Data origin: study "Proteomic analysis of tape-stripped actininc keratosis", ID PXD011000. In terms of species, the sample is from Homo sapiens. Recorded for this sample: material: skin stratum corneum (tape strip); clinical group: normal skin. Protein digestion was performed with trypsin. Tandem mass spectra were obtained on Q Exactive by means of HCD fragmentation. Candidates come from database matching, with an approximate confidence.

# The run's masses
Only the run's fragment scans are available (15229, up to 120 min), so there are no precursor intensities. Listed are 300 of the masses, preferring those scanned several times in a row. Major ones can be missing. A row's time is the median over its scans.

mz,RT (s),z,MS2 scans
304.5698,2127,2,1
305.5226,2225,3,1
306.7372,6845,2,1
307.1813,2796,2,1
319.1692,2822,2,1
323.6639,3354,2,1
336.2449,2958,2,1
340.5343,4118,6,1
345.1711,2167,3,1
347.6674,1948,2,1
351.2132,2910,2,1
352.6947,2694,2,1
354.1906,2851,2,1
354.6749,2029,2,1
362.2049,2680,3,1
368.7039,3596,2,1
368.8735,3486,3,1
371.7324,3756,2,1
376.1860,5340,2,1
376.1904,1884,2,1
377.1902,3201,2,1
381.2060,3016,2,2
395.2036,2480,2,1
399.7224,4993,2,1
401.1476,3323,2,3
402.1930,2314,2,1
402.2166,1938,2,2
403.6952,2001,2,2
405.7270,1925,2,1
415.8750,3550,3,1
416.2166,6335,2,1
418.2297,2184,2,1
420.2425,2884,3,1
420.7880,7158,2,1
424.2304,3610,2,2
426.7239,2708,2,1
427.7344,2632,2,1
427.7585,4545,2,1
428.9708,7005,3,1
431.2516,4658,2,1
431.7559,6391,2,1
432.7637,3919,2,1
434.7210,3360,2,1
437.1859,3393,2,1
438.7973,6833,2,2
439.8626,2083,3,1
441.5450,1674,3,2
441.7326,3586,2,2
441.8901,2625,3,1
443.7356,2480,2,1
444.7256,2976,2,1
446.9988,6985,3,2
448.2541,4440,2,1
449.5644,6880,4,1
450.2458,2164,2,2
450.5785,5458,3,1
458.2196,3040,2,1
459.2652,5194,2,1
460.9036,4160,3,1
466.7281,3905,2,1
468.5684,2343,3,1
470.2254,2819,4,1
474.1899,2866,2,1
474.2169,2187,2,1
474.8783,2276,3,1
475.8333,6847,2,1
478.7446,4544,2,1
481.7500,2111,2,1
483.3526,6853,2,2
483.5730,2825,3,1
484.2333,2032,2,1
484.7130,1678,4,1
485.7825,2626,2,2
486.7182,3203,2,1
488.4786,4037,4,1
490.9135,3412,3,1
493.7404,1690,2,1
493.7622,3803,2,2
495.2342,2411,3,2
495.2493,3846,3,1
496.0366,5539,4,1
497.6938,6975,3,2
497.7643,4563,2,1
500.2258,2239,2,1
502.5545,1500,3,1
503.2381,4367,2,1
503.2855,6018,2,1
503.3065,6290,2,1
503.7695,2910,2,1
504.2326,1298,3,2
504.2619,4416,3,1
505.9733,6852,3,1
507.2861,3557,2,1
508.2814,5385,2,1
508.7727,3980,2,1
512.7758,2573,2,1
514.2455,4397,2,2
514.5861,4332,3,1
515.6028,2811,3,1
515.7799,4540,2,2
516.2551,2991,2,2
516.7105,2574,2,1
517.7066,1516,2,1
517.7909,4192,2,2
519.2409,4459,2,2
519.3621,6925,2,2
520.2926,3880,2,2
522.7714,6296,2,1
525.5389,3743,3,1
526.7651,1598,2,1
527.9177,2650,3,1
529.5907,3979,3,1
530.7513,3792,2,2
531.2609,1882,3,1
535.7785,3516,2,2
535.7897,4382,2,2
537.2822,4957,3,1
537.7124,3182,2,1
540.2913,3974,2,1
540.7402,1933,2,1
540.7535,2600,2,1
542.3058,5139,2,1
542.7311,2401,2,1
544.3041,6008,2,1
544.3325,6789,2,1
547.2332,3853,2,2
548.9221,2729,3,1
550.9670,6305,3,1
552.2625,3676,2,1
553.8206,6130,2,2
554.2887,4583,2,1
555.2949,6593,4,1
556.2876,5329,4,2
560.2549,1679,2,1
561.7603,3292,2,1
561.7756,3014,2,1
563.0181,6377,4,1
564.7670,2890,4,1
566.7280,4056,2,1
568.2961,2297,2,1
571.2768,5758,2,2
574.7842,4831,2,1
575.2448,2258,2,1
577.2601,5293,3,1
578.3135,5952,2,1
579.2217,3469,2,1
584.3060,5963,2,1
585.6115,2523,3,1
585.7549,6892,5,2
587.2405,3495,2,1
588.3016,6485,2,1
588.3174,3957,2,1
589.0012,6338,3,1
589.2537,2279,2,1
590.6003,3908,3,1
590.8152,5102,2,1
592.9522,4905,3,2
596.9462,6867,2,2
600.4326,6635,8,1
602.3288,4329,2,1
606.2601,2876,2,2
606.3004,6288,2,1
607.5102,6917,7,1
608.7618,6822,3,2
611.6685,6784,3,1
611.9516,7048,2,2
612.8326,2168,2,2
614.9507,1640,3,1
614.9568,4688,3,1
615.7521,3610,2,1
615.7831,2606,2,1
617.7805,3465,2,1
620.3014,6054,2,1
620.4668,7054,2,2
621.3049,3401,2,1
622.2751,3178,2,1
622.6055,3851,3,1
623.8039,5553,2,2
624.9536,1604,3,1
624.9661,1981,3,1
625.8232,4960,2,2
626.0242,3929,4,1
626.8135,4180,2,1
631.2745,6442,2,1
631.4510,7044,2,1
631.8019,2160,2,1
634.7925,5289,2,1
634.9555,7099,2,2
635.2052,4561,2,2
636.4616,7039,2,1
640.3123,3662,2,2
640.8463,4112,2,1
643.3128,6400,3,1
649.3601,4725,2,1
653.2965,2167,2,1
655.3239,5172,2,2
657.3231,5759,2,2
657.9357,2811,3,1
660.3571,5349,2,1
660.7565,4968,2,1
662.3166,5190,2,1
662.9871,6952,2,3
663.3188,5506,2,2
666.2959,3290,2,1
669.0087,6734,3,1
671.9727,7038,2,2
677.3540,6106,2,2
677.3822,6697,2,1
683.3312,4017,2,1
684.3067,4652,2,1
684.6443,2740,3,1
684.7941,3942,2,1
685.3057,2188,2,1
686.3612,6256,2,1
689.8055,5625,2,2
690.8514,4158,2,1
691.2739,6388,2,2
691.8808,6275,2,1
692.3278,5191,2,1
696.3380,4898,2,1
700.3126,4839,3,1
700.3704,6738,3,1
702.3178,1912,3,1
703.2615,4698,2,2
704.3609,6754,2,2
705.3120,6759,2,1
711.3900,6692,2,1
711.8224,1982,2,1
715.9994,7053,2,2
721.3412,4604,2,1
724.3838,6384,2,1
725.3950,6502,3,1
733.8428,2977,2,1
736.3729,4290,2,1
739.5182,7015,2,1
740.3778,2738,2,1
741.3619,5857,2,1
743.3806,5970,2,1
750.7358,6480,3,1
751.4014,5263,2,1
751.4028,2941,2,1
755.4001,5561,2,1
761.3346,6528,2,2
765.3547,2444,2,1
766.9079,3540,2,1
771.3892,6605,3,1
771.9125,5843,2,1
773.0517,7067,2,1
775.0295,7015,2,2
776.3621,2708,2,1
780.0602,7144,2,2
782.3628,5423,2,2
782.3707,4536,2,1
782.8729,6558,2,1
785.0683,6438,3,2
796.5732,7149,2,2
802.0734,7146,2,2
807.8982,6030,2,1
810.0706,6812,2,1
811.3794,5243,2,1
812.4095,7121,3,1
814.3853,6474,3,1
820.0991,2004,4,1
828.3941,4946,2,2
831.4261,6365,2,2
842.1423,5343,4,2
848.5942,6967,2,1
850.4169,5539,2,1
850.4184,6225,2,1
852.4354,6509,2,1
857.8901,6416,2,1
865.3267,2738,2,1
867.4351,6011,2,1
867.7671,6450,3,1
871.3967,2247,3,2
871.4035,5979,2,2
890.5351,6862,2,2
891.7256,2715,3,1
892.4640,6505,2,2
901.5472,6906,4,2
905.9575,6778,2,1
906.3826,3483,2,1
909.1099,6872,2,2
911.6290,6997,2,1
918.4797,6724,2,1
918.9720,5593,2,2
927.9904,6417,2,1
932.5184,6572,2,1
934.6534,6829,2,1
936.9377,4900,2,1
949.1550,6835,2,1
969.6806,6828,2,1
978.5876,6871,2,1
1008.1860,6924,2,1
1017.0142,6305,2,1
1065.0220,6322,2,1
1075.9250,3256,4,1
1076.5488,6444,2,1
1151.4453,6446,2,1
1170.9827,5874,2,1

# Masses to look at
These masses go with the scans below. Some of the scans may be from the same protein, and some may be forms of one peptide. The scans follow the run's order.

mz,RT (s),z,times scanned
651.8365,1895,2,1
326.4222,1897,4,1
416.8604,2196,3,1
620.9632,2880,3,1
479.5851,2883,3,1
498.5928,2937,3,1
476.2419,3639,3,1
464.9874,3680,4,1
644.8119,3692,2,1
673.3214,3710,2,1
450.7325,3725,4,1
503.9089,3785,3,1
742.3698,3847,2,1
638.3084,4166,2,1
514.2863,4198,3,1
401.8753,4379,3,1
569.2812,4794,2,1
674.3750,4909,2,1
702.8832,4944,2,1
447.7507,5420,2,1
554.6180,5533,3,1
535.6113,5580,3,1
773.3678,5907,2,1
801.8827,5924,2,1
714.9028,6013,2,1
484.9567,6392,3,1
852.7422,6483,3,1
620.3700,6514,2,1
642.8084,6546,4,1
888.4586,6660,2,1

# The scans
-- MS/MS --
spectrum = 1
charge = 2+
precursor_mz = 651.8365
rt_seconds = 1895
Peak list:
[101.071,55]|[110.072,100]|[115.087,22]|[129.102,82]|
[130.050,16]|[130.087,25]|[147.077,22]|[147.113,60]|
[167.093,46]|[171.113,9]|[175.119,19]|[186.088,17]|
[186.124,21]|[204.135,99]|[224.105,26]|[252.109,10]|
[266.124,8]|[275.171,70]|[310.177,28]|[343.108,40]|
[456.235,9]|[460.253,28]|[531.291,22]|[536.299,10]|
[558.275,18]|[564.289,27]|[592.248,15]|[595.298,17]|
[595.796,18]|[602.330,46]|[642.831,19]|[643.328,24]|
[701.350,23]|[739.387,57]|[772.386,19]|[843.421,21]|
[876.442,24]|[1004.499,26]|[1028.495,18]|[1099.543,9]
Candidate peptides:
1) LGQGAHHAAGQAGK, very strong, 99%
Annotated peaks: 101.07 -> imm(Q), 110.07 -> imm(H), 129.10 -> y1-H2O, 130.09 -> y1-NH3, 147.11 -> y1, 171.11 -> b2, 186.09 -> GQ internal, 186.12 -> y2-H2O, 204.14 -> y2, 266.12 -> GAH internal, 275.17 -> y3, 460.25 -> y5, 531.29 -> y6, 558.28 -> y12-NH3++, 564.29 -> b6, 595.30 -> y13++, 595.80 -> y13++ iso1, 602.33 -> y7, 642.83 -> precursor-H2O++, 643.33 -> precursor-NH3++, 701.35 -> b7, 739.39 -> y8, 772.39 -> b8, 843.42 -> b9, 876.44 -> y9, 1004.50 -> y11, 1028.50 -> b11, 1099.54 -> b12

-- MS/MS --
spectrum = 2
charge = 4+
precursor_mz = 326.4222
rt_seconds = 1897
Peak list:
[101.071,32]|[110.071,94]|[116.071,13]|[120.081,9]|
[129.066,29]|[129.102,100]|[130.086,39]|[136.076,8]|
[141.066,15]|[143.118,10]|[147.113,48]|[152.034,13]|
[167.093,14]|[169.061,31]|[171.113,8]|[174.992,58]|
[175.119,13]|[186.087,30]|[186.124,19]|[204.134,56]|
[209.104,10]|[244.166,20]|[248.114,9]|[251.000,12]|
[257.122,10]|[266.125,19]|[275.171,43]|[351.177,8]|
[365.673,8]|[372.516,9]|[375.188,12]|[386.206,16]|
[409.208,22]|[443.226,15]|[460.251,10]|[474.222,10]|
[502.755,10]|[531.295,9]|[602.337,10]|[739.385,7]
The same neutral mass as scan 1, at another charge and at about the same time. Recurring here: that scan's b2, y1, y2, y3, y5 and y8.
Candidate peptides:
1) LGQGAHHAAGQAGK, very strong, 99%
Annotated peaks: 101.07 -> imm(Q), 110.07 -> imm(H), 129.07 -> GA internal, 129.10 -> y1-H2O, 130.09 -> y1-NH3, 143.12 -> a2, 147.11 -> y1, 171.11 -> b2, 186.09 -> GQ internal, 186.12 -> y2-H2O, 204.13 -> y2, 209.10 -> AH internal, 266.13 -> GAH internal, 275.17 -> y3, 351.18 -> b7++, 386.21 -> y4-NH3, 443.23 -> y5-NH3, 460.25 -> y5, 502.76 -> y11++, 739.39 -> y8

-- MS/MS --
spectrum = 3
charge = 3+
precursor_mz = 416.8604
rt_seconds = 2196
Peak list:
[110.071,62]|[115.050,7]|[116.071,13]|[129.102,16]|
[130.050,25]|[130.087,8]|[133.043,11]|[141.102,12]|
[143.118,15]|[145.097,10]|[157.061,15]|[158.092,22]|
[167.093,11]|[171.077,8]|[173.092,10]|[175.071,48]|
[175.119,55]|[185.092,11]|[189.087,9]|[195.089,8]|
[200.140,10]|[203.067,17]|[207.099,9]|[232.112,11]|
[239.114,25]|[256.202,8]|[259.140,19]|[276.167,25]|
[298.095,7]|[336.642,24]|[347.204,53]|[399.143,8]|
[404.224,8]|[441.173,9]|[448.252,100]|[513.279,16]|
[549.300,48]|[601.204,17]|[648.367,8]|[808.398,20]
Candidate peptides:
1) DSTHC[Carbamidomethyl]VTTATR, very strong, 99%
Annotated peaks: 110.07 -> imm(H), 133.04 -> imm(C(cam)), 145.10 -> TA-CO internal, 158.09 -> y1-NH3, 171.08 -> ST-H2O internal, 173.09 -> TA internal, 175.07 -> a2, 175.12 -> y1, 189.09 -> ST internal, 203.07 -> b2, 239.11 -> TH internal, 259.14 -> y2-NH3, 276.17 -> y2, 298.10 -> HC[Carbamidomethyl] internal, 347.20 -> y3, 399.14 -> THC[Carbamidomethyl] internal, 441.17 -> b4, 448.25 -> y4, 549.30 -> y5, 601.20 -> b5, 648.37 -> y6, 808.40 -> y7

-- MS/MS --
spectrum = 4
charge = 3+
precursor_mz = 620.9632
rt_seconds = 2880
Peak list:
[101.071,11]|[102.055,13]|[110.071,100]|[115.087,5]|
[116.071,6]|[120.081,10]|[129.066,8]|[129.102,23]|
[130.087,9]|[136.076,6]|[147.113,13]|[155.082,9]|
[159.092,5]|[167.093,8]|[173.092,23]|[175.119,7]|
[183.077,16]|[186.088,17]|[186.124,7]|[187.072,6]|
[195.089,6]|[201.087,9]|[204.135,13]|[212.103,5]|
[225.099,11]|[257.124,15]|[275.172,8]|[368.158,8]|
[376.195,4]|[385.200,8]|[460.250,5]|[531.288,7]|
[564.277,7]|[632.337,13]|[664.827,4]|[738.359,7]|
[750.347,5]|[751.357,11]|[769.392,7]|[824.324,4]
Candidate peptides:
1) EAGQFGHDIHHTAGQAGK, very strong, 99%
Annotated peaks: 101.07 -> imm(Q), 102.06 -> a1, 110.07 -> imm(H), 120.08 -> imm(F), 129.07 -> AG internal, 129.10 -> y1-H2O, 130.09 -> y1-NH3, 147.11 -> y1, 167.09 -> GH-CO internal, 173.09 -> a2, 183.08 -> b2-H2O, 186.09 -> GQ internal, 186.12 -> y2-H2O, 195.09 -> GH internal, 201.09 -> b2, 204.14 -> y2, 257.12 -> AGQ internal, 275.17 -> y3, 368.16 -> b4-H2O, 376.20 -> y8-H2O++, 385.20 -> y8++, 460.25 -> y5, 531.29 -> y6, 632.34 -> y7, 664.83 -> y13++, 738.36 -> y14++, 769.39 -> y8, 824.32 -> b8-H2O

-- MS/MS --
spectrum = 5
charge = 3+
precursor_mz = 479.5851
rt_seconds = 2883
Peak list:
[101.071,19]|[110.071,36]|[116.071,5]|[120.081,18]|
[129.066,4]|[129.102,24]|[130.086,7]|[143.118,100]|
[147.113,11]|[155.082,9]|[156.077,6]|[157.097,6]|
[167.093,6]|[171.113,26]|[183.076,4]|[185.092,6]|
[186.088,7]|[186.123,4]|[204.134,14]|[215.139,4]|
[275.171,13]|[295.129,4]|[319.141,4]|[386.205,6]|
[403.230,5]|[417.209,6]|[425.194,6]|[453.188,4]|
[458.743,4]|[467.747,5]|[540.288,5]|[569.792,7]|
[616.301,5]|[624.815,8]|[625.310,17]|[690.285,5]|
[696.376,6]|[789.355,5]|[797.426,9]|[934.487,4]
Candidate peptides:
1) AVQGFHTGVHQAGK, very strong, 99%
Annotated peaks: 101.07 -> imm(Q), 110.07 -> imm(H), 120.08 -> imm(F), 129.07 -> AG internal, 129.10 -> y1-H2O, 130.09 -> y1-NH3, 143.12 -> a2, 147.11 -> y1, 157.10 -> GV internal, 171.11 -> b2, 186.09 -> QG internal, 186.12 -> y2-H2O, 204.13 -> y2, 275.17 -> y3, 386.21 -> y4-NH3, 403.23 -> y4, 458.74 -> y9-H2O++, 467.75 -> y9++, 540.29 -> y5, 569.79 -> y11++, 624.82 -> y12-H2O++, 625.31 -> y12-NH3++, 696.38 -> y7, 797.43 -> y8, 934.49 -> y9

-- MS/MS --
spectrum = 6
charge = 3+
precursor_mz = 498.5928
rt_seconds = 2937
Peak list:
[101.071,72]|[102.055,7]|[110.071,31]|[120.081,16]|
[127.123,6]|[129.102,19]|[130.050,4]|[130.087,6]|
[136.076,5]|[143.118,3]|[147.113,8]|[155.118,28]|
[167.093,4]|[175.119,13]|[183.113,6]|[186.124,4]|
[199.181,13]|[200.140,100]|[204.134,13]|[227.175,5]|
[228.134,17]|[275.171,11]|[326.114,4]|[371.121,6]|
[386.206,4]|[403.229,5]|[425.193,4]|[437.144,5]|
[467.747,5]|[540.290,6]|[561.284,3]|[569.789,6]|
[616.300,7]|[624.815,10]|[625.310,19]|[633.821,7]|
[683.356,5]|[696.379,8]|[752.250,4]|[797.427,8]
Relative to scan 5, the neutral mass is about 57.02 Da heavier. Recurring here: that scan's y2, y3, y4, y5, y7, y8, y9++ and y11++. Shifted by that mass: that scan's b2 to 228.13.
Candidate peptides:
1) [Carbamidomethyl]-AVQGFHTGVHQAGK, strong, 85%
Annotated peaks: 101.07 -> a1, 110.07 -> imm(H), 120.08 -> imm(F), 129.10 -> y1-H2O, 130.09 -> y1-NH3, 147.11 -> y1, 186.12 -> y2-H2O, 200.14 -> a2, 204.13 -> y2, 228.13 -> b2, 275.17 -> y3, 386.21 -> y4-NH3, 403.23 -> y4, 467.75 -> y9++, 540.29 -> y5, 561.28 -> y11-NH3++, 569.79 -> y11++, 624.82 -> y12-H2O++, 625.31 -> y12-NH3++, 633.82 -> y12++, 683.36 -> y13++, 696.38 -> y7, 797.43 -> y8

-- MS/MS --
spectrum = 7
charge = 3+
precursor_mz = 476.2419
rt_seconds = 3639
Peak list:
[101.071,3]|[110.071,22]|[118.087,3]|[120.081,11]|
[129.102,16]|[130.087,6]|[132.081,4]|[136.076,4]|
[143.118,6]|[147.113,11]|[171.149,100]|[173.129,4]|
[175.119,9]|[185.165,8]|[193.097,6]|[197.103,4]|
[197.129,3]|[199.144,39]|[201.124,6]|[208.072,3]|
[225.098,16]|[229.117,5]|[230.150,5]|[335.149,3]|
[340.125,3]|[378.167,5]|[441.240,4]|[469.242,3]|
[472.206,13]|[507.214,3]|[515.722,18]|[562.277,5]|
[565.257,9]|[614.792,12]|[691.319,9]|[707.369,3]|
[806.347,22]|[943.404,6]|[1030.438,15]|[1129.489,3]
Candidate peptides:
1) VVVVSHDENLC[Carbamidomethyl]R, very strong, 99%
Annotated peaks: 110.07 -> imm(H), 171.15 -> a2, 175.12 -> y1, 197.10 -> SH-CO internal, 199.14 -> b2, 225.10 -> SH internal, 335.15 -> y2, 340.13 -> SHD internal, 472.21 -> y7++, 507.21 -> y8-NH3++, 515.72 -> y8++, 562.28 -> y4, 565.26 -> y9++, 614.79 -> y10++, 691.32 -> y5, 806.35 -> y6, 943.40 -> y7, 1030.44 -> y8

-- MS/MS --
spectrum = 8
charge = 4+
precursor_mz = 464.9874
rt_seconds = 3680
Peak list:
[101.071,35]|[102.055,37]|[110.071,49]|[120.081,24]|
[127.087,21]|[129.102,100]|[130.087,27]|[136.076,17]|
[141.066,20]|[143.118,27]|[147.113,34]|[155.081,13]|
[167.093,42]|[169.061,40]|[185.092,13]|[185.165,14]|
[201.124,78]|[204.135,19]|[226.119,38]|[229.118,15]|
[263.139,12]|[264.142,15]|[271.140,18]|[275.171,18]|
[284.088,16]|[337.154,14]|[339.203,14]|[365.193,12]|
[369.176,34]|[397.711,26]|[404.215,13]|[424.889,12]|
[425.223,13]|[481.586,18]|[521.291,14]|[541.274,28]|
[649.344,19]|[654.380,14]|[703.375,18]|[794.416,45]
Candidate peptides:
1) EGDIAVH[Carbamidomethyl]GVQPGVHEAGK, very weak, 30%
Annotated peaks: 101.07 -> imm(Q), 102.06 -> a1, 110.07 -> imm(H), 129.10 -> y1-H2O, 130.09 -> y1-NH3, 147.11 -> y1, 169.06 -> b2-H2O, 204.14 -> y2, 271.14 -> y5++, 275.17 -> y3, 284.09 -> b3-H2O, 365.19 -> AVH[Carbamidomethyl] internal, 397.71 -> y8++, 404.22 -> y4, 424.89 -> y12+++, 425.22 -> y12+++ iso1, 481.59 -> y14+++, 541.27 -> y5, 794.42 -> y8

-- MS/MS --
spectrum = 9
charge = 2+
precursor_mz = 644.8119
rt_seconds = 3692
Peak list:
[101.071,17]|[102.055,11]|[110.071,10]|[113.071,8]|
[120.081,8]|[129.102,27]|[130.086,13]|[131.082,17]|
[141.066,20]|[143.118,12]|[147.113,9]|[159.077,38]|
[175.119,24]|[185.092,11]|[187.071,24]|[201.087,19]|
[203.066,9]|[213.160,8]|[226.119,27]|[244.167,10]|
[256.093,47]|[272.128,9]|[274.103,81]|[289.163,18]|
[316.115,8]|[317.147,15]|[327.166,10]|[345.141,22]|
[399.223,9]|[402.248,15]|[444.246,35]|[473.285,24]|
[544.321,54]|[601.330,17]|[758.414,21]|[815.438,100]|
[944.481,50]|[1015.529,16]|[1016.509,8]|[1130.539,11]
Candidate peptides:
1) ASDAEGDVAALNR, very strong, 99%
Annotated peaks: 102.06 -> imm(E), 131.08 -> a2, 141.07 -> b2-H2O, 159.08 -> b2, 175.12 -> y1, 187.07 -> DA internal, 201.09 -> AE internal, 203.07 -> SD internal, 256.09 -> b3-H2O, 274.10 -> b3, 289.16 -> y2, 316.12 -> DAE internal, 317.15 -> a4, 345.14 -> b4, 402.25 -> y3, 473.29 -> y4, 544.32 -> y5, 758.41 -> y7, 815.44 -> y8, 944.48 -> y9, 1130.54 -> y11

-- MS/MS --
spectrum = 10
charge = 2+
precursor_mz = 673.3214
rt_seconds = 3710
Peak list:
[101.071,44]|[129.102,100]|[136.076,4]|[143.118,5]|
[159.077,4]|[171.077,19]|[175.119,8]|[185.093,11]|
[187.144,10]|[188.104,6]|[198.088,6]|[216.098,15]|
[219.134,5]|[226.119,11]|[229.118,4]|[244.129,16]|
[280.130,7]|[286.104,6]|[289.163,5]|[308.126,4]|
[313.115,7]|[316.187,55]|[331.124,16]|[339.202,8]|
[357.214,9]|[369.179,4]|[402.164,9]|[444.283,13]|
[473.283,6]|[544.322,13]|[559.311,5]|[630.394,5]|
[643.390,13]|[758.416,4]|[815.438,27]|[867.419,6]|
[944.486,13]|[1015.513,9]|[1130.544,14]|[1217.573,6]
Relative to scan 9, the neutral mass is about 57.02 Da heavier. The peaks in common include scan 9's y1, y2, y4, y5, y7, y8, y9 and y11. Shifted by that mass: that scan's b2 to 216.10, b3 to 331.12, b4 to 402.16.
Candidate peptides:
1) [Carbamidomethyl]-ASDAEGDVAALNR, strong, 85%
Annotated peaks: 101.07 -> a1, 175.12 -> y1, 188.10 -> a2, 198.09 -> b2-H2O, 216.10 -> b2, 289.16 -> y2, 313.12 -> b3-H2O, 331.12 -> b3, 402.16 -> b4, 473.28 -> y4, 544.32 -> y5, 643.39 -> y6, 758.42 -> y7, 815.44 -> y8, 944.49 -> y9, 1015.51 -> y10, 1130.54 -> y11, 1217.57 -> y12

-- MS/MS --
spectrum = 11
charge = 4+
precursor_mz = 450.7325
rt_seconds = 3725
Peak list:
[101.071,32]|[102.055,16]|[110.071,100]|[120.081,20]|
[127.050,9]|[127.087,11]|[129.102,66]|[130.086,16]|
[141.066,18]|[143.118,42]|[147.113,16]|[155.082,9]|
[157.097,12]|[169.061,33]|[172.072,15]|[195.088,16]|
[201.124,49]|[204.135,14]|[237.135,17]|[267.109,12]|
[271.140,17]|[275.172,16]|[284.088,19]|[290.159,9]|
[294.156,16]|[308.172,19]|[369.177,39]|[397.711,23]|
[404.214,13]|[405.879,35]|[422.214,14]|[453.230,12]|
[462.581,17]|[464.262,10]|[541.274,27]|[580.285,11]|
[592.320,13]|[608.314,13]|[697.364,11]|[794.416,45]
Candidate peptides:
1) EGDIAVHGVQPGVHEAGK, very strong, 99%
Annotated peaks: 101.07 -> imm(Q), 102.06 -> a1, 110.07 -> imm(H), 127.09 -> PG-CO internal, 129.10 -> y1-H2O, 130.09 -> y1-NH3, 147.11 -> y1, 155.08 -> PG internal, 157.10 -> GV internal, 169.06 -> b2-H2O, 195.09 -> HG internal, 204.14 -> y2, 237.14 -> VH internal, 267.11 -> HE internal, 271.14 -> y5++, 275.17 -> y3, 284.09 -> b3-H2O, 294.16 -> VHG internal, 308.17 -> AVH internal, 397.71 -> y8++, 404.21 -> y4, 405.88 -> y12+++, 422.21 -> HGVQ internal, 453.23 -> y9-NH3++, 462.58 -> y14+++, 541.27 -> y5, 608.31 -> y12++, 697.36 -> y7, 794.42 -> y8

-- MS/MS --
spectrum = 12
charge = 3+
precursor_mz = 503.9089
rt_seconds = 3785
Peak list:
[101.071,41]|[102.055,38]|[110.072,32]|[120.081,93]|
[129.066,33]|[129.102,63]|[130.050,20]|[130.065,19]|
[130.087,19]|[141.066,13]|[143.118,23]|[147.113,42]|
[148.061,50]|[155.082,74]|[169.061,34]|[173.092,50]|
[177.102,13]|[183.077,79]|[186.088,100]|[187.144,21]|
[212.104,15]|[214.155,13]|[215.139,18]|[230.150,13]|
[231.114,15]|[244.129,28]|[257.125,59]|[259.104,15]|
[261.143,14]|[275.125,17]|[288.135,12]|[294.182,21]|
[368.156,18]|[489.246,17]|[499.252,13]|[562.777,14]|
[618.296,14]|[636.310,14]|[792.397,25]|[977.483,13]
Candidate peptides:
1) EAGQFGQGVHHTLE, very strong, 99%
Annotated peaks: 101.07 -> imm(Q), 102.06 -> a1, 110.07 -> imm(H), 120.08 -> imm(F), 129.07 -> AG internal, 130.05 -> y1-H2O, 148.06 -> y1, 173.09 -> a2, 183.08 -> b2-H2O, 186.09 -> GQ internal, 187.14 -> TL-CO internal, 215.14 -> TL internal, 257.13 -> AGQ internal, 261.14 -> y2, 275.13 -> HH internal, 368.16 -> b4-H2O, 489.25 -> y9++, 499.25 -> y4, 562.78 -> y10++, 618.30 -> y5-H2O, 636.31 -> y5, 792.40 -> y7, 977.48 -> y9

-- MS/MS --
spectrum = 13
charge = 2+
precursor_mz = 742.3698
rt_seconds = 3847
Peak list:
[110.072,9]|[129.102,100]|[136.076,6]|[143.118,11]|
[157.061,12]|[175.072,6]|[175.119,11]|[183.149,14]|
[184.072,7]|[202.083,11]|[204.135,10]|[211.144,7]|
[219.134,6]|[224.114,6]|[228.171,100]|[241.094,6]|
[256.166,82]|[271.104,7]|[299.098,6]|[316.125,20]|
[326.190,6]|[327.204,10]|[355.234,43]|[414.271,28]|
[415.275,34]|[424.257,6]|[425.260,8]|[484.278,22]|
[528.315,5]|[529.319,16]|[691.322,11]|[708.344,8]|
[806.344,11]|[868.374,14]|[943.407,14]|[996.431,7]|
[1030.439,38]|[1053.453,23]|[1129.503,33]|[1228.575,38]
Against scan 7, this peptide measures about 57.02 Da heavier. Shared peaks include that scan's y1, y5, y6, y7 and y8. Shifted by that mass: that scan's b2 to 256.17.
Candidate peptides:
1) [Carbamidomethyl]-VVVVSHDENLC[Carbamidomethyl]R, weak, 55%
Annotated peaks: 110.07 -> imm(H), 129.10 -> a1, 175.12 -> y1, 228.17 -> a2, 256.17 -> b2, 355.23 -> b3, 691.32 -> y5, 806.34 -> y6, 943.41 -> y7, 1030.44 -> y8, 1129.50 -> y9, 1228.58 -> y10

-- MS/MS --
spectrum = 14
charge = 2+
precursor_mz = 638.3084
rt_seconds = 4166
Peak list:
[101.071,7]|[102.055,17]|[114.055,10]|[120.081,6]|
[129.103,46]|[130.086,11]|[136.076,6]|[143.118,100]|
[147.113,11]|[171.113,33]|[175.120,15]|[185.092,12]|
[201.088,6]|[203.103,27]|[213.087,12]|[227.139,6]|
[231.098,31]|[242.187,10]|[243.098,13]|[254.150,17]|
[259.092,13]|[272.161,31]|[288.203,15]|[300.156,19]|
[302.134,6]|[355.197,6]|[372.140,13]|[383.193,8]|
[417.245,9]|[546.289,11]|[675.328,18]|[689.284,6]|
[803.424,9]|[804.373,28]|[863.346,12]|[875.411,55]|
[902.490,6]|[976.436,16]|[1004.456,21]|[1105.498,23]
Candidate peptides:
1) GLTEAEEEELR, very strong, 99%
Annotated peaks: 102.06 -> imm(E), 143.12 -> a2, 171.11 -> b2, 175.12 -> y1, 201.09 -> EA internal, 203.10 -> TE-CO internal, 213.09 -> TE-H2O internal, 231.10 -> TE internal, 254.15 -> b3-H2O, 259.09 -> EE internal, 272.16 -> b3, 288.20 -> y2, 302.13 -> TEA internal, 383.19 -> b4-H2O, 417.25 -> y3, 546.29 -> y4, 675.33 -> y5, 804.37 -> y6, 875.41 -> y7, 1004.46 -> y8, 1105.50 -> y9

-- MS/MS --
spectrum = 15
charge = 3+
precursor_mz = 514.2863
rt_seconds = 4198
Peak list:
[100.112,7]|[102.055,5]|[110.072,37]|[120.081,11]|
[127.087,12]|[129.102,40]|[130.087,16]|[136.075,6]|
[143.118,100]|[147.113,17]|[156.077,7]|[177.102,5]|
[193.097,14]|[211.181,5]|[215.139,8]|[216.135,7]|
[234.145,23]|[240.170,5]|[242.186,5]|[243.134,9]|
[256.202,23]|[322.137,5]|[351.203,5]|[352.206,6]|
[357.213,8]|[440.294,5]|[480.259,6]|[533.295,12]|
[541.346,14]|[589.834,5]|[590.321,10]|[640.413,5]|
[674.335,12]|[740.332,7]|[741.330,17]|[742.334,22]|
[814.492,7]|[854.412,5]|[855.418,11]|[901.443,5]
Candidate peptides:
1) [Carbamidomethyl]-RLLTVSSHNLESK, moderate, 65%
Annotated peaks: 102.06 -> imm(E), 110.07 -> imm(H), 129.10 -> y1-H2O, 130.09 -> y1-NH3, 147.11 -> y1, 216.14 -> y2-H2O, 234.15 -> y2, 440.29 -> b3, 533.30 -> b9++, 541.35 -> b4, 589.83 -> b10++, 590.32 -> y5, 640.41 -> b5, 814.49 -> b7, 901.44 -> y8

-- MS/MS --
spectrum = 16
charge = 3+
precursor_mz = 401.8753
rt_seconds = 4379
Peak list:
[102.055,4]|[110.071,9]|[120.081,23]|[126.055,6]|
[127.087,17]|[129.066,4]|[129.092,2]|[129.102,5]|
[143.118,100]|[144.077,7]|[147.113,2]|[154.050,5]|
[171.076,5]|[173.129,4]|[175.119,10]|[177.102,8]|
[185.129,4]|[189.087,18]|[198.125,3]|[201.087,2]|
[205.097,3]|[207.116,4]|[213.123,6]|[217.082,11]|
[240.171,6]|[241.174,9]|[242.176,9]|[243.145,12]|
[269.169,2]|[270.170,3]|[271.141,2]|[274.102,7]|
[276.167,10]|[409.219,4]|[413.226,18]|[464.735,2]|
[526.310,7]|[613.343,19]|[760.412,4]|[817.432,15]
Candidate peptides:
1) [Carbamidomethyl]-LSEGFSIHTR, moderate, 65%
2) LSE[Carbamidomethyl]GFSIHTR, very weak, 5%
Positional isomers that this scan does not fully resolve.
Annotated peaks (best match): 102.06 -> imm(E), 110.07 -> imm(H), 120.08 -> imm(F), 143.12 -> a1, 175.12 -> y1, 177.10 -> GF-CO internal, 189.09 -> SE-CO internal, 205.10 -> GF internal, 207.12 -> y3++, 217.08 -> SE internal, 274.10 -> SEG internal, 276.17 -> y2, 409.22 -> y7++, 413.23 -> y3, 464.74 -> b8++, 526.31 -> y4, 613.34 -> y5, 760.41 -> y6, 817.43 -> y7

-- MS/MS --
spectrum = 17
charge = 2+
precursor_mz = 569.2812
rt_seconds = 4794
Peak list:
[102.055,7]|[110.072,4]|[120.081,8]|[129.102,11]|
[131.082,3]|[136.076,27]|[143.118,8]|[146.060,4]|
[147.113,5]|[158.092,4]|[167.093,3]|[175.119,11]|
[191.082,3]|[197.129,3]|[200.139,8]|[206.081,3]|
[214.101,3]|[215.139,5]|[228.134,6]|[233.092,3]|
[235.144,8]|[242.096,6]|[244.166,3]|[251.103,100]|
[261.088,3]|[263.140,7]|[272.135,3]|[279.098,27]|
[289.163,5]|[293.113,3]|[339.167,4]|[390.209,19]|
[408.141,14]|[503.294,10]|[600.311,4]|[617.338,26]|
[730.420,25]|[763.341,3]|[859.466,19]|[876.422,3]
Candidate peptides:
1) DYELNITNR, very strong, 99%
Annotated peaks: 102.06 -> imm(E), 136.08 -> imm(Y), 158.09 -> y1-NH3, 175.12 -> y1, 197.13 -> IT-H2O internal, 200.14 -> LN-CO internal, 215.14 -> IT internal, 228.13 -> LN internal, 251.10 -> a2, 261.09 -> b2-H2O, 272.14 -> y2-NH3, 279.10 -> b2, 289.16 -> y2, 293.11 -> YE internal, 390.21 -> y3, 408.14 -> b3, 503.29 -> y4, 600.31 -> y5-NH3, 617.34 -> y5, 730.42 -> y6, 859.47 -> y7

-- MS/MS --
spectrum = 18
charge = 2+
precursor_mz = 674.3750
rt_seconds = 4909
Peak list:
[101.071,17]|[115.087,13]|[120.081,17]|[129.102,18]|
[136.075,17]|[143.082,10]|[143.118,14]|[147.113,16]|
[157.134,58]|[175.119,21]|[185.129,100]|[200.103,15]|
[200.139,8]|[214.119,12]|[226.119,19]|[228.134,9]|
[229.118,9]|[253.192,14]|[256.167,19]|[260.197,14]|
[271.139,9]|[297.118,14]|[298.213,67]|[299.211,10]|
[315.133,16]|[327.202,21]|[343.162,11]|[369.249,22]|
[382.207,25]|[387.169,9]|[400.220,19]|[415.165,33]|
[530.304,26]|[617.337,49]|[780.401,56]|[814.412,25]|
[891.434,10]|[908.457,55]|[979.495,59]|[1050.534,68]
Candidate peptides:
1) ALIAAQYSGAQVR, very strong, 99%
Annotated peaks: 101.07 -> imm(Q), 115.09 -> AA-CO internal, 136.08 -> imm(Y), 143.08 -> AA internal, 157.13 -> a2, 175.12 -> y1, 185.13 -> b2, 200.10 -> AQ internal, 200.14 -> QV-CO internal, 228.13 -> QV internal, 256.17 -> IAA internal, 271.14 -> AAQ internal, 298.21 -> b3, 369.25 -> b4, 530.30 -> y5, 617.34 -> y6, 780.40 -> y7, 891.43 -> y8-NH3, 908.46 -> y8, 979.50 -> y9, 1050.53 -> y10

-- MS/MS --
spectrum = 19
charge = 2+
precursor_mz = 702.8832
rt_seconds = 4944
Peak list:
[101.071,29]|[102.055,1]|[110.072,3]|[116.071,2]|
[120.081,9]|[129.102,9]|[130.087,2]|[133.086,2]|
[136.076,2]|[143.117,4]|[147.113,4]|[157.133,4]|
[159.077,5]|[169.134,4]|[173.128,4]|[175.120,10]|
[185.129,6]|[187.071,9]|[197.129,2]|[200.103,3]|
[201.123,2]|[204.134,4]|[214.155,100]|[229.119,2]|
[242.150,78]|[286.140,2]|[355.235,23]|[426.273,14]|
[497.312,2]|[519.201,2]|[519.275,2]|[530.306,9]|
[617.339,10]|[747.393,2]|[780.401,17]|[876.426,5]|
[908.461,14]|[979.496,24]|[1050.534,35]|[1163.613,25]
Against scan 18, the neutral mass is about 57.02 Da heavier. The peaks in common include that scan's y1, y5, y6, y7, y8, y9 and y10. Shifted by that mass: that scan's b2 to 242.15, b3 to 355.24, b4 to 426.27.
Candidate peptides:
1) [Carbamidomethyl]-ALIAAQYSGAQVR, moderate, 70%
Annotated peaks: 101.07 -> a1, 136.08 -> imm(Y), 157.13 -> IA-CO internal, 175.12 -> y1, 185.13 -> IA internal, 200.10 -> AQ internal, 214.16 -> a2, 242.15 -> b2, 355.24 -> b3, 426.27 -> b4, 497.31 -> b5, 530.31 -> y5, 617.34 -> y6, 780.40 -> y7, 908.46 -> y8, 979.50 -> y9, 1050.53 -> y10, 1163.61 -> y11

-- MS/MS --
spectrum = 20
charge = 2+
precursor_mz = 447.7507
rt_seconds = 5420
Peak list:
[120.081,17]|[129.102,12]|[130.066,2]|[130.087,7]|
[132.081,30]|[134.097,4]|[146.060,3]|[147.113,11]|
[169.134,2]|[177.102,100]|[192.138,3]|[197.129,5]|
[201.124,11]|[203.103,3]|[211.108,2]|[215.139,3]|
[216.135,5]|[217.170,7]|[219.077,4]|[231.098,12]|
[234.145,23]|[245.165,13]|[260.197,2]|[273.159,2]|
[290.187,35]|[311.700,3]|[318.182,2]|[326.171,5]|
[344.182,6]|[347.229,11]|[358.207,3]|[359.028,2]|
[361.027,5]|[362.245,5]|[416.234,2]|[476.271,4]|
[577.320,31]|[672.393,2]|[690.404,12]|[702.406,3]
Candidate peptides:
1) [Carbamidomethyl]-FLTEISK, strong, 90%
Annotated peaks: 120.08 -> imm(F), 129.10 -> y1-H2O, 130.09 -> y1-NH3, 147.11 -> y1, 177.10 -> a1, 197.13 -> LT-H2O internal, 201.12 -> IS internal, 203.10 -> TE-CO internal, 215.14 -> LT internal, 216.14 -> y2-H2O, 231.10 -> TE internal, 234.15 -> y2, 290.19 -> a2, 318.18 -> b2, 326.17 -> LTE-H2O internal, 344.18 -> LTE internal, 347.23 -> y3, 476.27 -> y4, 577.32 -> y5, 672.39 -> y6-H2O, 690.40 -> y6

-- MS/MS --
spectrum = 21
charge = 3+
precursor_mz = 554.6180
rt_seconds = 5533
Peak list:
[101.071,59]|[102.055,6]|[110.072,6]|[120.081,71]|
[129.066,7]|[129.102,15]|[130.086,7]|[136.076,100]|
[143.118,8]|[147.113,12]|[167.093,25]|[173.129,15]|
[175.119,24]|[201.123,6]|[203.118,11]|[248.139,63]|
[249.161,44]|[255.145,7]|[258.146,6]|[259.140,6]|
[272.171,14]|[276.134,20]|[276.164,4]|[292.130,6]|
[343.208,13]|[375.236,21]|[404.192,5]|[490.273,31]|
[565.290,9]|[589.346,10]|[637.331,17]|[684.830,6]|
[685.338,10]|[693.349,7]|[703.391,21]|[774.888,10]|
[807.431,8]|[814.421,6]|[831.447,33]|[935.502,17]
Candidate peptides:
1) LYQQH[Carbamidomethyl]GAGLFDVTR, moderate, 70%
Annotated peaks: 101.07 -> imm(Q), 110.07 -> imm(H), 120.08 -> imm(F), 129.07 -> GA internal, 136.08 -> imm(Y), 173.13 -> VT-CO internal, 175.12 -> y1, 201.12 -> VT internal, 249.16 -> a2, 259.14 -> b2-H2O, 276.16 -> y2, 292.13 -> YQ internal, 375.24 -> y3, 565.29 -> y10++, 637.33 -> y5, 684.83 -> b12-H2O++, 685.34 -> b12-NH3++, 693.35 -> y12++, 774.89 -> y13++, 807.43 -> y7, 935.50 -> y9

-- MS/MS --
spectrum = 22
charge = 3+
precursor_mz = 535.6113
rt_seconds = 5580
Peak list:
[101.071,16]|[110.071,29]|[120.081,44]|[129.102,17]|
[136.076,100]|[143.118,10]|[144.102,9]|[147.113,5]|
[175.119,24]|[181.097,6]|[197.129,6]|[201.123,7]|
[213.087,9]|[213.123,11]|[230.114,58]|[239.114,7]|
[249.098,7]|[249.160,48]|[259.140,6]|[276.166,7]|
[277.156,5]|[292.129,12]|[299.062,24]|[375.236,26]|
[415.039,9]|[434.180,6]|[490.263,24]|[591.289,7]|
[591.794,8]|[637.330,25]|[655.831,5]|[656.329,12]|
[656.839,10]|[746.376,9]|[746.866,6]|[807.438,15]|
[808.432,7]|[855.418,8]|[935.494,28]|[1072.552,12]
Candidate peptides:
1) LYQQHGAGLFDVTR, very strong, 99%
Annotated peaks: 101.07 -> imm(Q), 110.07 -> imm(H), 120.08 -> imm(F), 136.08 -> imm(Y), 175.12 -> y1, 201.12 -> VT internal, 249.16 -> a2, 259.14 -> b2-H2O, 276.17 -> y2, 277.16 -> b2, 292.13 -> YQ internal, 375.24 -> y3, 490.26 -> y4, 637.33 -> y5, 655.83 -> y12-H2O++, 656.33 -> b12-H2O++, 746.38 -> y13++, 807.44 -> y7, 855.42 -> b8, 935.49 -> y9, 1072.55 -> y10

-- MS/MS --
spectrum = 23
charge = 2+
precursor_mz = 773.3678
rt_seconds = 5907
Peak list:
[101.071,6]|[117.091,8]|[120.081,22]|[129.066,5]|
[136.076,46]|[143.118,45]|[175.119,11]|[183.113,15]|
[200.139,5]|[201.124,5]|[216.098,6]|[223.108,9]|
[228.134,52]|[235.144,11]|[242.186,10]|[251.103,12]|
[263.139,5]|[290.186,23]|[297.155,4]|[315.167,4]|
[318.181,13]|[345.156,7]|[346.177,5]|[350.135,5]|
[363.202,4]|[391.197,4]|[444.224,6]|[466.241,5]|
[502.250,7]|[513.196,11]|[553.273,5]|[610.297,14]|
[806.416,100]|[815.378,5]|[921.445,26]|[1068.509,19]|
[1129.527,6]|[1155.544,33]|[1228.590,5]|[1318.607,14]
Candidate peptides:
1) GAVYSFDPVGSYQR, very strong, 99%
Annotated peaks: 101.07 -> a2, 120.08 -> imm(F), 129.07 -> b2, 136.08 -> imm(Y), 175.12 -> y1, 200.14 -> a3, 223.11 -> YS-CO internal, 228.13 -> b3, 235.14 -> VY-CO internal, 251.10 -> YS internal, 263.14 -> VY internal, 350.14 -> SFD internal, 363.20 -> a4, 391.20 -> b4, 466.24 -> y3, 513.20 -> YSFD internal, 553.27 -> y4, 610.30 -> y5, 806.42 -> y7, 921.45 -> y8, 1068.51 -> y9, 1155.54 -> y10, 1318.61 -> y11

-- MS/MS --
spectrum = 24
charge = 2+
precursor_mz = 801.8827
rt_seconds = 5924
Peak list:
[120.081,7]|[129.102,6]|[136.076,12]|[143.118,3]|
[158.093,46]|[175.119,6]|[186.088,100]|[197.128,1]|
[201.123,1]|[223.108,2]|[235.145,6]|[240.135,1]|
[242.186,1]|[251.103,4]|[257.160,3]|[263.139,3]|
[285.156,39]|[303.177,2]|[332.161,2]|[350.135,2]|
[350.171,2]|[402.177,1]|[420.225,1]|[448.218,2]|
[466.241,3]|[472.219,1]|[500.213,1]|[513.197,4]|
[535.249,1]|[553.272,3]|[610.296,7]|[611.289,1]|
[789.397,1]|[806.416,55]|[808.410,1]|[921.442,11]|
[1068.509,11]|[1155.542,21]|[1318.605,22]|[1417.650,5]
Against scan 23, the neutral mass is about 57.03 Da heavier. Shared peaks include scan 23's y3, y4, y5, y7, y8, y9, y10 and y11. Moved by the same mass: scan 23's b3 to 285.16, b4 to 448.22.
Candidate peptides:
1) [Carbamidomethyl]-GAVYSFDPVGSYQR, moderate, 75%
Annotated peaks: 120.08 -> imm(F), 136.08 -> imm(Y), 158.09 -> a2, 175.12 -> y1, 186.09 -> b2, 197.13 -> PV internal, 223.11 -> YS-CO internal, 235.15 -> VY-CO internal, 251.10 -> YS internal, 257.16 -> a3, 263.14 -> VY internal, 285.16 -> b3, 303.18 -> y2, 332.16 -> VYS-H2O internal, 350.14 -> SFD internal, 350.17 -> VYS internal, 420.23 -> a4, 448.22 -> b4, 466.24 -> y3, 513.20 -> YSFD internal, 535.25 -> b5, 553.27 -> y4, 610.30 -> y5, 806.42 -> y7, 921.44 -> y8, 1068.51 -> y9, 1155.54 -> y10, 1318.61 -> y11

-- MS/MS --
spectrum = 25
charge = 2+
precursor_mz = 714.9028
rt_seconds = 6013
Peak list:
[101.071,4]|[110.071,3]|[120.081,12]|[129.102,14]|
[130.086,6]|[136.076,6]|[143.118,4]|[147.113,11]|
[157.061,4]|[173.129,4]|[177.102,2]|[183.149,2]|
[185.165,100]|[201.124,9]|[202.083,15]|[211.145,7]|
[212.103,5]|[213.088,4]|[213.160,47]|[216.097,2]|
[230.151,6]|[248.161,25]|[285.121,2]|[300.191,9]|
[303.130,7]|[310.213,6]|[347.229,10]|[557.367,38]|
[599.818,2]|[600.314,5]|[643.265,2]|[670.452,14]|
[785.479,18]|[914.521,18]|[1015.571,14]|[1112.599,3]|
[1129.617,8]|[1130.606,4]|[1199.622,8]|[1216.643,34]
Candidate peptides:
1) VLSNTEDLPLVTK, very strong, 99%
Annotated peaks: 129.10 -> y1-H2O, 130.09 -> y1-NH3, 147.11 -> y1, 173.13 -> LS-CO internal, 183.15 -> LP-CO internal, 185.17 -> a2, 201.12 -> LS internal, 202.08 -> SN internal, 211.15 -> LP internal, 213.16 -> b2, 216.10 -> NT internal, 230.15 -> y2-H2O, 248.16 -> y2, 285.12 -> SNT-H2O internal, 300.19 -> b3, 303.13 -> SNT internal, 310.21 -> PLV internal, 347.23 -> y3, 557.37 -> y5, 599.82 -> y11-H2O++, 600.31 -> y11-NH3++, 670.45 -> y6, 785.48 -> y7, 914.52 -> y8, 1015.57 -> y9, 1129.62 -> y10, 1199.62 -> y11-NH3, 1216.64 -> y11

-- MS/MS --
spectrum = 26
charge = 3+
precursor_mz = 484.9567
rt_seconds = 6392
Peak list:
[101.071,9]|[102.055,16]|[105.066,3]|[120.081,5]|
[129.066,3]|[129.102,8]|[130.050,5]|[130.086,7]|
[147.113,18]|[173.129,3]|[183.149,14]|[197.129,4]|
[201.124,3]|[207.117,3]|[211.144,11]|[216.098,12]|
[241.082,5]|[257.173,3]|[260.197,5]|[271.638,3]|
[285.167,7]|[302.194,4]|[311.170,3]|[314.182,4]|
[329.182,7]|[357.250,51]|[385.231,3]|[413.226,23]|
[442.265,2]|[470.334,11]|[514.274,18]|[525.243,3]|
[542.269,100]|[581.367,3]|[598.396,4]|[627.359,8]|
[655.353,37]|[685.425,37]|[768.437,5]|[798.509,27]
Candidate peptides:
1) [Carbamidomethyl]-RAQEILSQLPIK, moderate, 75%
Annotated peaks: 101.07 -> imm(Q), 102.06 -> imm(E), 129.10 -> y1-H2O, 130.09 -> y1-NH3, 147.11 -> y1, 173.13 -> LS-CO internal, 183.15 -> LP-CO internal, 201.12 -> LS internal, 207.12 -> b3++, 211.14 -> LP internal, 216.10 -> SQ internal, 257.17 -> a2, 260.20 -> y2, 271.64 -> b4++, 285.17 -> b2, 311.17 -> LSQ-H2O internal, 329.18 -> LSQ internal, 357.25 -> y3, 385.23 -> a3, 413.23 -> b3, 442.27 -> ILSQ internal, 470.33 -> y4, 514.27 -> a4, 525.24 -> b4-NH3, 542.27 -> b4, 581.37 -> y5-NH3, 598.40 -> y5, 627.36 -> a5, 655.35 -> b5, 685.43 -> y6, 768.44 -> b6, 798.51 -> y7

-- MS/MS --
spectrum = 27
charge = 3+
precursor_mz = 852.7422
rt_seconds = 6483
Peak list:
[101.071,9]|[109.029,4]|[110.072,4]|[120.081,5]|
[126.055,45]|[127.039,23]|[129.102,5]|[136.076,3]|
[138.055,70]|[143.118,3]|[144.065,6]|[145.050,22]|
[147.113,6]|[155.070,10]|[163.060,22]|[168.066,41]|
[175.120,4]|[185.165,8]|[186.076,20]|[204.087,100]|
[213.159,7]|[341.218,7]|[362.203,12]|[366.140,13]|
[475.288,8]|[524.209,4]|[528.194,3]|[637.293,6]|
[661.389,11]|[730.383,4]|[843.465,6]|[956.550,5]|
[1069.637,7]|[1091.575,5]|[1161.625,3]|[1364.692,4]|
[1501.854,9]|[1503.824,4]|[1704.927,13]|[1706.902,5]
Candidate peptides: unassigned

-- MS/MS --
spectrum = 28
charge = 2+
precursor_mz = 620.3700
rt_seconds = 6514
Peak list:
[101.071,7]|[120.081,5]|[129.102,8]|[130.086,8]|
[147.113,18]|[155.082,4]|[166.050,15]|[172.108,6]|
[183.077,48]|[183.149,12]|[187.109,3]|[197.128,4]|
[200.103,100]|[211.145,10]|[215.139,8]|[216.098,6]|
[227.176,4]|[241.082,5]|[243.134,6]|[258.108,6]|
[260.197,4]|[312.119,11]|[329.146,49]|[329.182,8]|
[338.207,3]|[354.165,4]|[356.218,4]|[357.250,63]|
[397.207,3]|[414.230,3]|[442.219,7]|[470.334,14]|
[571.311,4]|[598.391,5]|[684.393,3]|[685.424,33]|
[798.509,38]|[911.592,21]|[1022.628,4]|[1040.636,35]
Candidate peptides:
1) AQEILSQLPIK, very strong, 99%
Annotated peaks: 101.07 -> imm(Q), 129.10 -> y1-H2O, 130.09 -> y1-NH3, 147.11 -> y1, 172.11 -> a2, 183.08 -> b2-NH3, 183.15 -> LP-CO internal, 200.10 -> b2, 211.15 -> LP internal, 215.14 -> EI-CO internal, 216.10 -> SQ internal, 227.18 -> IL internal, 243.13 -> EI internal, 258.11 -> QE internal, 260.20 -> y2, 312.12 -> b3-NH3, 329.15 -> b3, 329.18 -> LSQ internal, 338.21 -> EIL-H2O internal, 356.22 -> EIL internal, 357.25 -> y3, 470.33 -> y4, 598.39 -> y5, 685.42 -> y6, 798.51 -> y7, 911.59 -> y8, 1022.63 -> y9-H2O, 1040.64 -> y9

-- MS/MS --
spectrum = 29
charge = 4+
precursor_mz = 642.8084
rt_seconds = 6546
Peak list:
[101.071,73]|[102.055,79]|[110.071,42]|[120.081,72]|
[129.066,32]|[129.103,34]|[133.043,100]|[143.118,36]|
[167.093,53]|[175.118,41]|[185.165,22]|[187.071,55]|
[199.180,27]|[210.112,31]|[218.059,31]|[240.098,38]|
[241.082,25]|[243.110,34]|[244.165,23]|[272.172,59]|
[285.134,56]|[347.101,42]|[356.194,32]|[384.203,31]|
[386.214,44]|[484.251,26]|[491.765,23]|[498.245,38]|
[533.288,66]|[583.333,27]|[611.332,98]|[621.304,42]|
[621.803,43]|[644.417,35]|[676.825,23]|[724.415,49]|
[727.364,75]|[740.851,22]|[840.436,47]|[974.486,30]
Candidate peptides:
1) FHVNLLC[Carbamidomethyl]GEEQGSDAALH[Carbamidomethyl]FNPR, strong, 90%
Annotated peaks: 101.07 -> imm(Q), 102.06 -> imm(E), 110.07 -> imm(H), 120.08 -> imm(F), 133.04 -> imm(C(cam)), 175.12 -> y1, 187.07 -> GE internal, 218.06 -> C[Carbamidomethyl]G internal, 272.17 -> y2, 285.13 -> b2, 347.10 -> C[Carbamidomethyl]GE internal, 384.20 -> b3, 386.21 -> y3, 491.77 -> y8++, 498.25 -> b4, 533.29 -> y4, 583.33 -> a5, 611.33 -> b5, 621.30 -> y11++, 621.80 -> y11++ iso1, 676.83 -> y12-NH3++, 724.42 -> b6, 727.36 -> y5, 740.85 -> y13-H2O++

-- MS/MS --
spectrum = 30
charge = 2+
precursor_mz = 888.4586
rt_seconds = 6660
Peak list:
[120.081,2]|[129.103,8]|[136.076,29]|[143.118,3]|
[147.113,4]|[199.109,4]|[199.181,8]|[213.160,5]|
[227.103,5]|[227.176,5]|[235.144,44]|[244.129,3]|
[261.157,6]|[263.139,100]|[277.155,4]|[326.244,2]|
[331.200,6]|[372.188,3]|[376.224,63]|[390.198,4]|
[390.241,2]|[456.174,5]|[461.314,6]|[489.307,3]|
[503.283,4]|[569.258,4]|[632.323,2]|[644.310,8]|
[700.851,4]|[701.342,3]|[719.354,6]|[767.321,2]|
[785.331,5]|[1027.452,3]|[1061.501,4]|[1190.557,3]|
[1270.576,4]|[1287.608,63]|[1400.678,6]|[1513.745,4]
Candidate peptides:
1) YVLLPENDLSEIENK, very strong, 99%
Annotated peaks: 129.10 -> y1-H2O, 136.08 -> imm(Y), 147.11 -> y1, 199.11 -> PE-CO internal, 199.18 -> LL-CO internal, 213.16 -> VL internal, 227.10 -> PE internal, 227.18 -> LL internal, 235.14 -> a2, 244.13 -> y2-NH3, 261.16 -> y2, 263.14 -> b2, 326.24 -> VLL internal, 372.19 -> y3-H2O, 376.22 -> b3, 390.20 -> y3, 456.17 -> PEND internal, 461.31 -> a4, 489.31 -> b4, 503.28 -> y4, 569.26 -> PENDL internal, 632.32 -> y5, 644.31 -> y11++, 700.85 -> y12++, 701.34 -> y6-H2O, 719.35 -> y6, 1061.50 -> y9, 1190.56 -> y10, 1270.58 -> y11-NH3, 1287.61 -> y11, 1400.68 -> y12

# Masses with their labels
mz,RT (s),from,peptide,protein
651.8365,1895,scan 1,LGQGAHHAAGQAGK,SBSN
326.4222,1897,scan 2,LGQGAHHAAGQAGK,SBSN
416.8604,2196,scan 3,DSTHC[Carbamidomethyl]VTTATR,SLURP2 (or a close relative)
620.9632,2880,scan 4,EAGQFGHDIHHTAGQAGK,SBSN
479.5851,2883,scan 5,AVQGFHTGVHQAGK,SBSN
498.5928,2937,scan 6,[Carbamidomethyl]-AVQGFHTGVHQAGK,SBSN
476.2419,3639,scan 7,VVVVSHDENLC[Carbamidomethyl]R,GDPD3
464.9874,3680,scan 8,EGDIAVH[Carbamidomethyl]GVQPGVHEAGK (only a guess),"SBSN, if the peptide is right"
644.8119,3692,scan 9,ASDAEGDVAALNR,a variant or close relative of TPM4
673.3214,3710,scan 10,[Carbamidomethyl]-ASDAEGDVAALNR,a variant or close relative of TPM4
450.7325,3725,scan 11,EGDIAVHGVQPGVHEAGK,SBSN
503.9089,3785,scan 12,EAGQFGQGVHHTLE,SBSN
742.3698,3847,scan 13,[Carbamidomethyl]-VVVVSHDENLC[Carbamidomethyl]R (uncertain),"GDPD3, if the peptide is right"
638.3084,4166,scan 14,GLTEAEEEELR,TPD52L2
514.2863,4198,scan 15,[Carbamidomethyl]-RLLTVSSHNLESK (uncertain),"PSAPL1, if the peptide is right"
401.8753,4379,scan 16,[Carbamidomethyl]-LSEGFSIHTR (uncertain),"PSMB1, if the peptide is right"
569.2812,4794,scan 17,DYELNITNR,SERPINB13
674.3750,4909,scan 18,ALIAAQYSGAQVR,EEF1G
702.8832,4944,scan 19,[Carbamidomethyl]-ALIAAQYSGAQVR (uncertain),"EEF1G, if the peptide is right"
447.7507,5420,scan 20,[Carbamidomethyl]-FLTEISK,SERPINB13
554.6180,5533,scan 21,LYQQH[Carbamidomethyl]GAGLFDVTR (uncertain),"TPP1, if the peptide is right"
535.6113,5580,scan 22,LYQQHGAGLFDVTR,TPP1
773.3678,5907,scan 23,GAVYSFDPVGSYQR,PSMB1
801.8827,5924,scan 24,[Carbamidomethyl]-GAVYSFDPVGSYQR (uncertain),"PSMB1, if the peptide is right"
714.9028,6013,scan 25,VLSNTEDLPLVTK,SLURP2 (or a close relative)
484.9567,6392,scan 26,[Carbamidomethyl]-RAQEILSQLPIK (uncertain),"GLRX, if the peptide is right"
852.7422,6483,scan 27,not assigned,-
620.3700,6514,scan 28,AQEILSQLPIK,GLRX
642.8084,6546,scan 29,FHVNLLC[Carbamidomethyl]GEEQGSDAALH[Carbamidomethyl]FNPR,LGALS7
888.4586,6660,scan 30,YVLLPENDLSEIENK,SERPINB7

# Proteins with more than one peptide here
- Scans 1, 2, 4, 5, 6, 11 and 12: 5 peptides of Suprabasin (SBSN, Q6UWP8). These scans cover residues 418-467, 476-489 and 512-525 of its 590 residues. Scan 8 may belong here too.
- Scans 3 and 25: 2 peptides of Secreted Ly-6/uPAR domain-containing protein 2 (SLURP2, P0DP57). These scans cover residues 43-66 of its 97 residues. Each could also come from a close relative.
- Scans 17 and 20: 2 peptides of Serpin B13 (SERPINB13, Q9UIV8). These scans cover residues 89-95 and 99-107 of its 391 residues.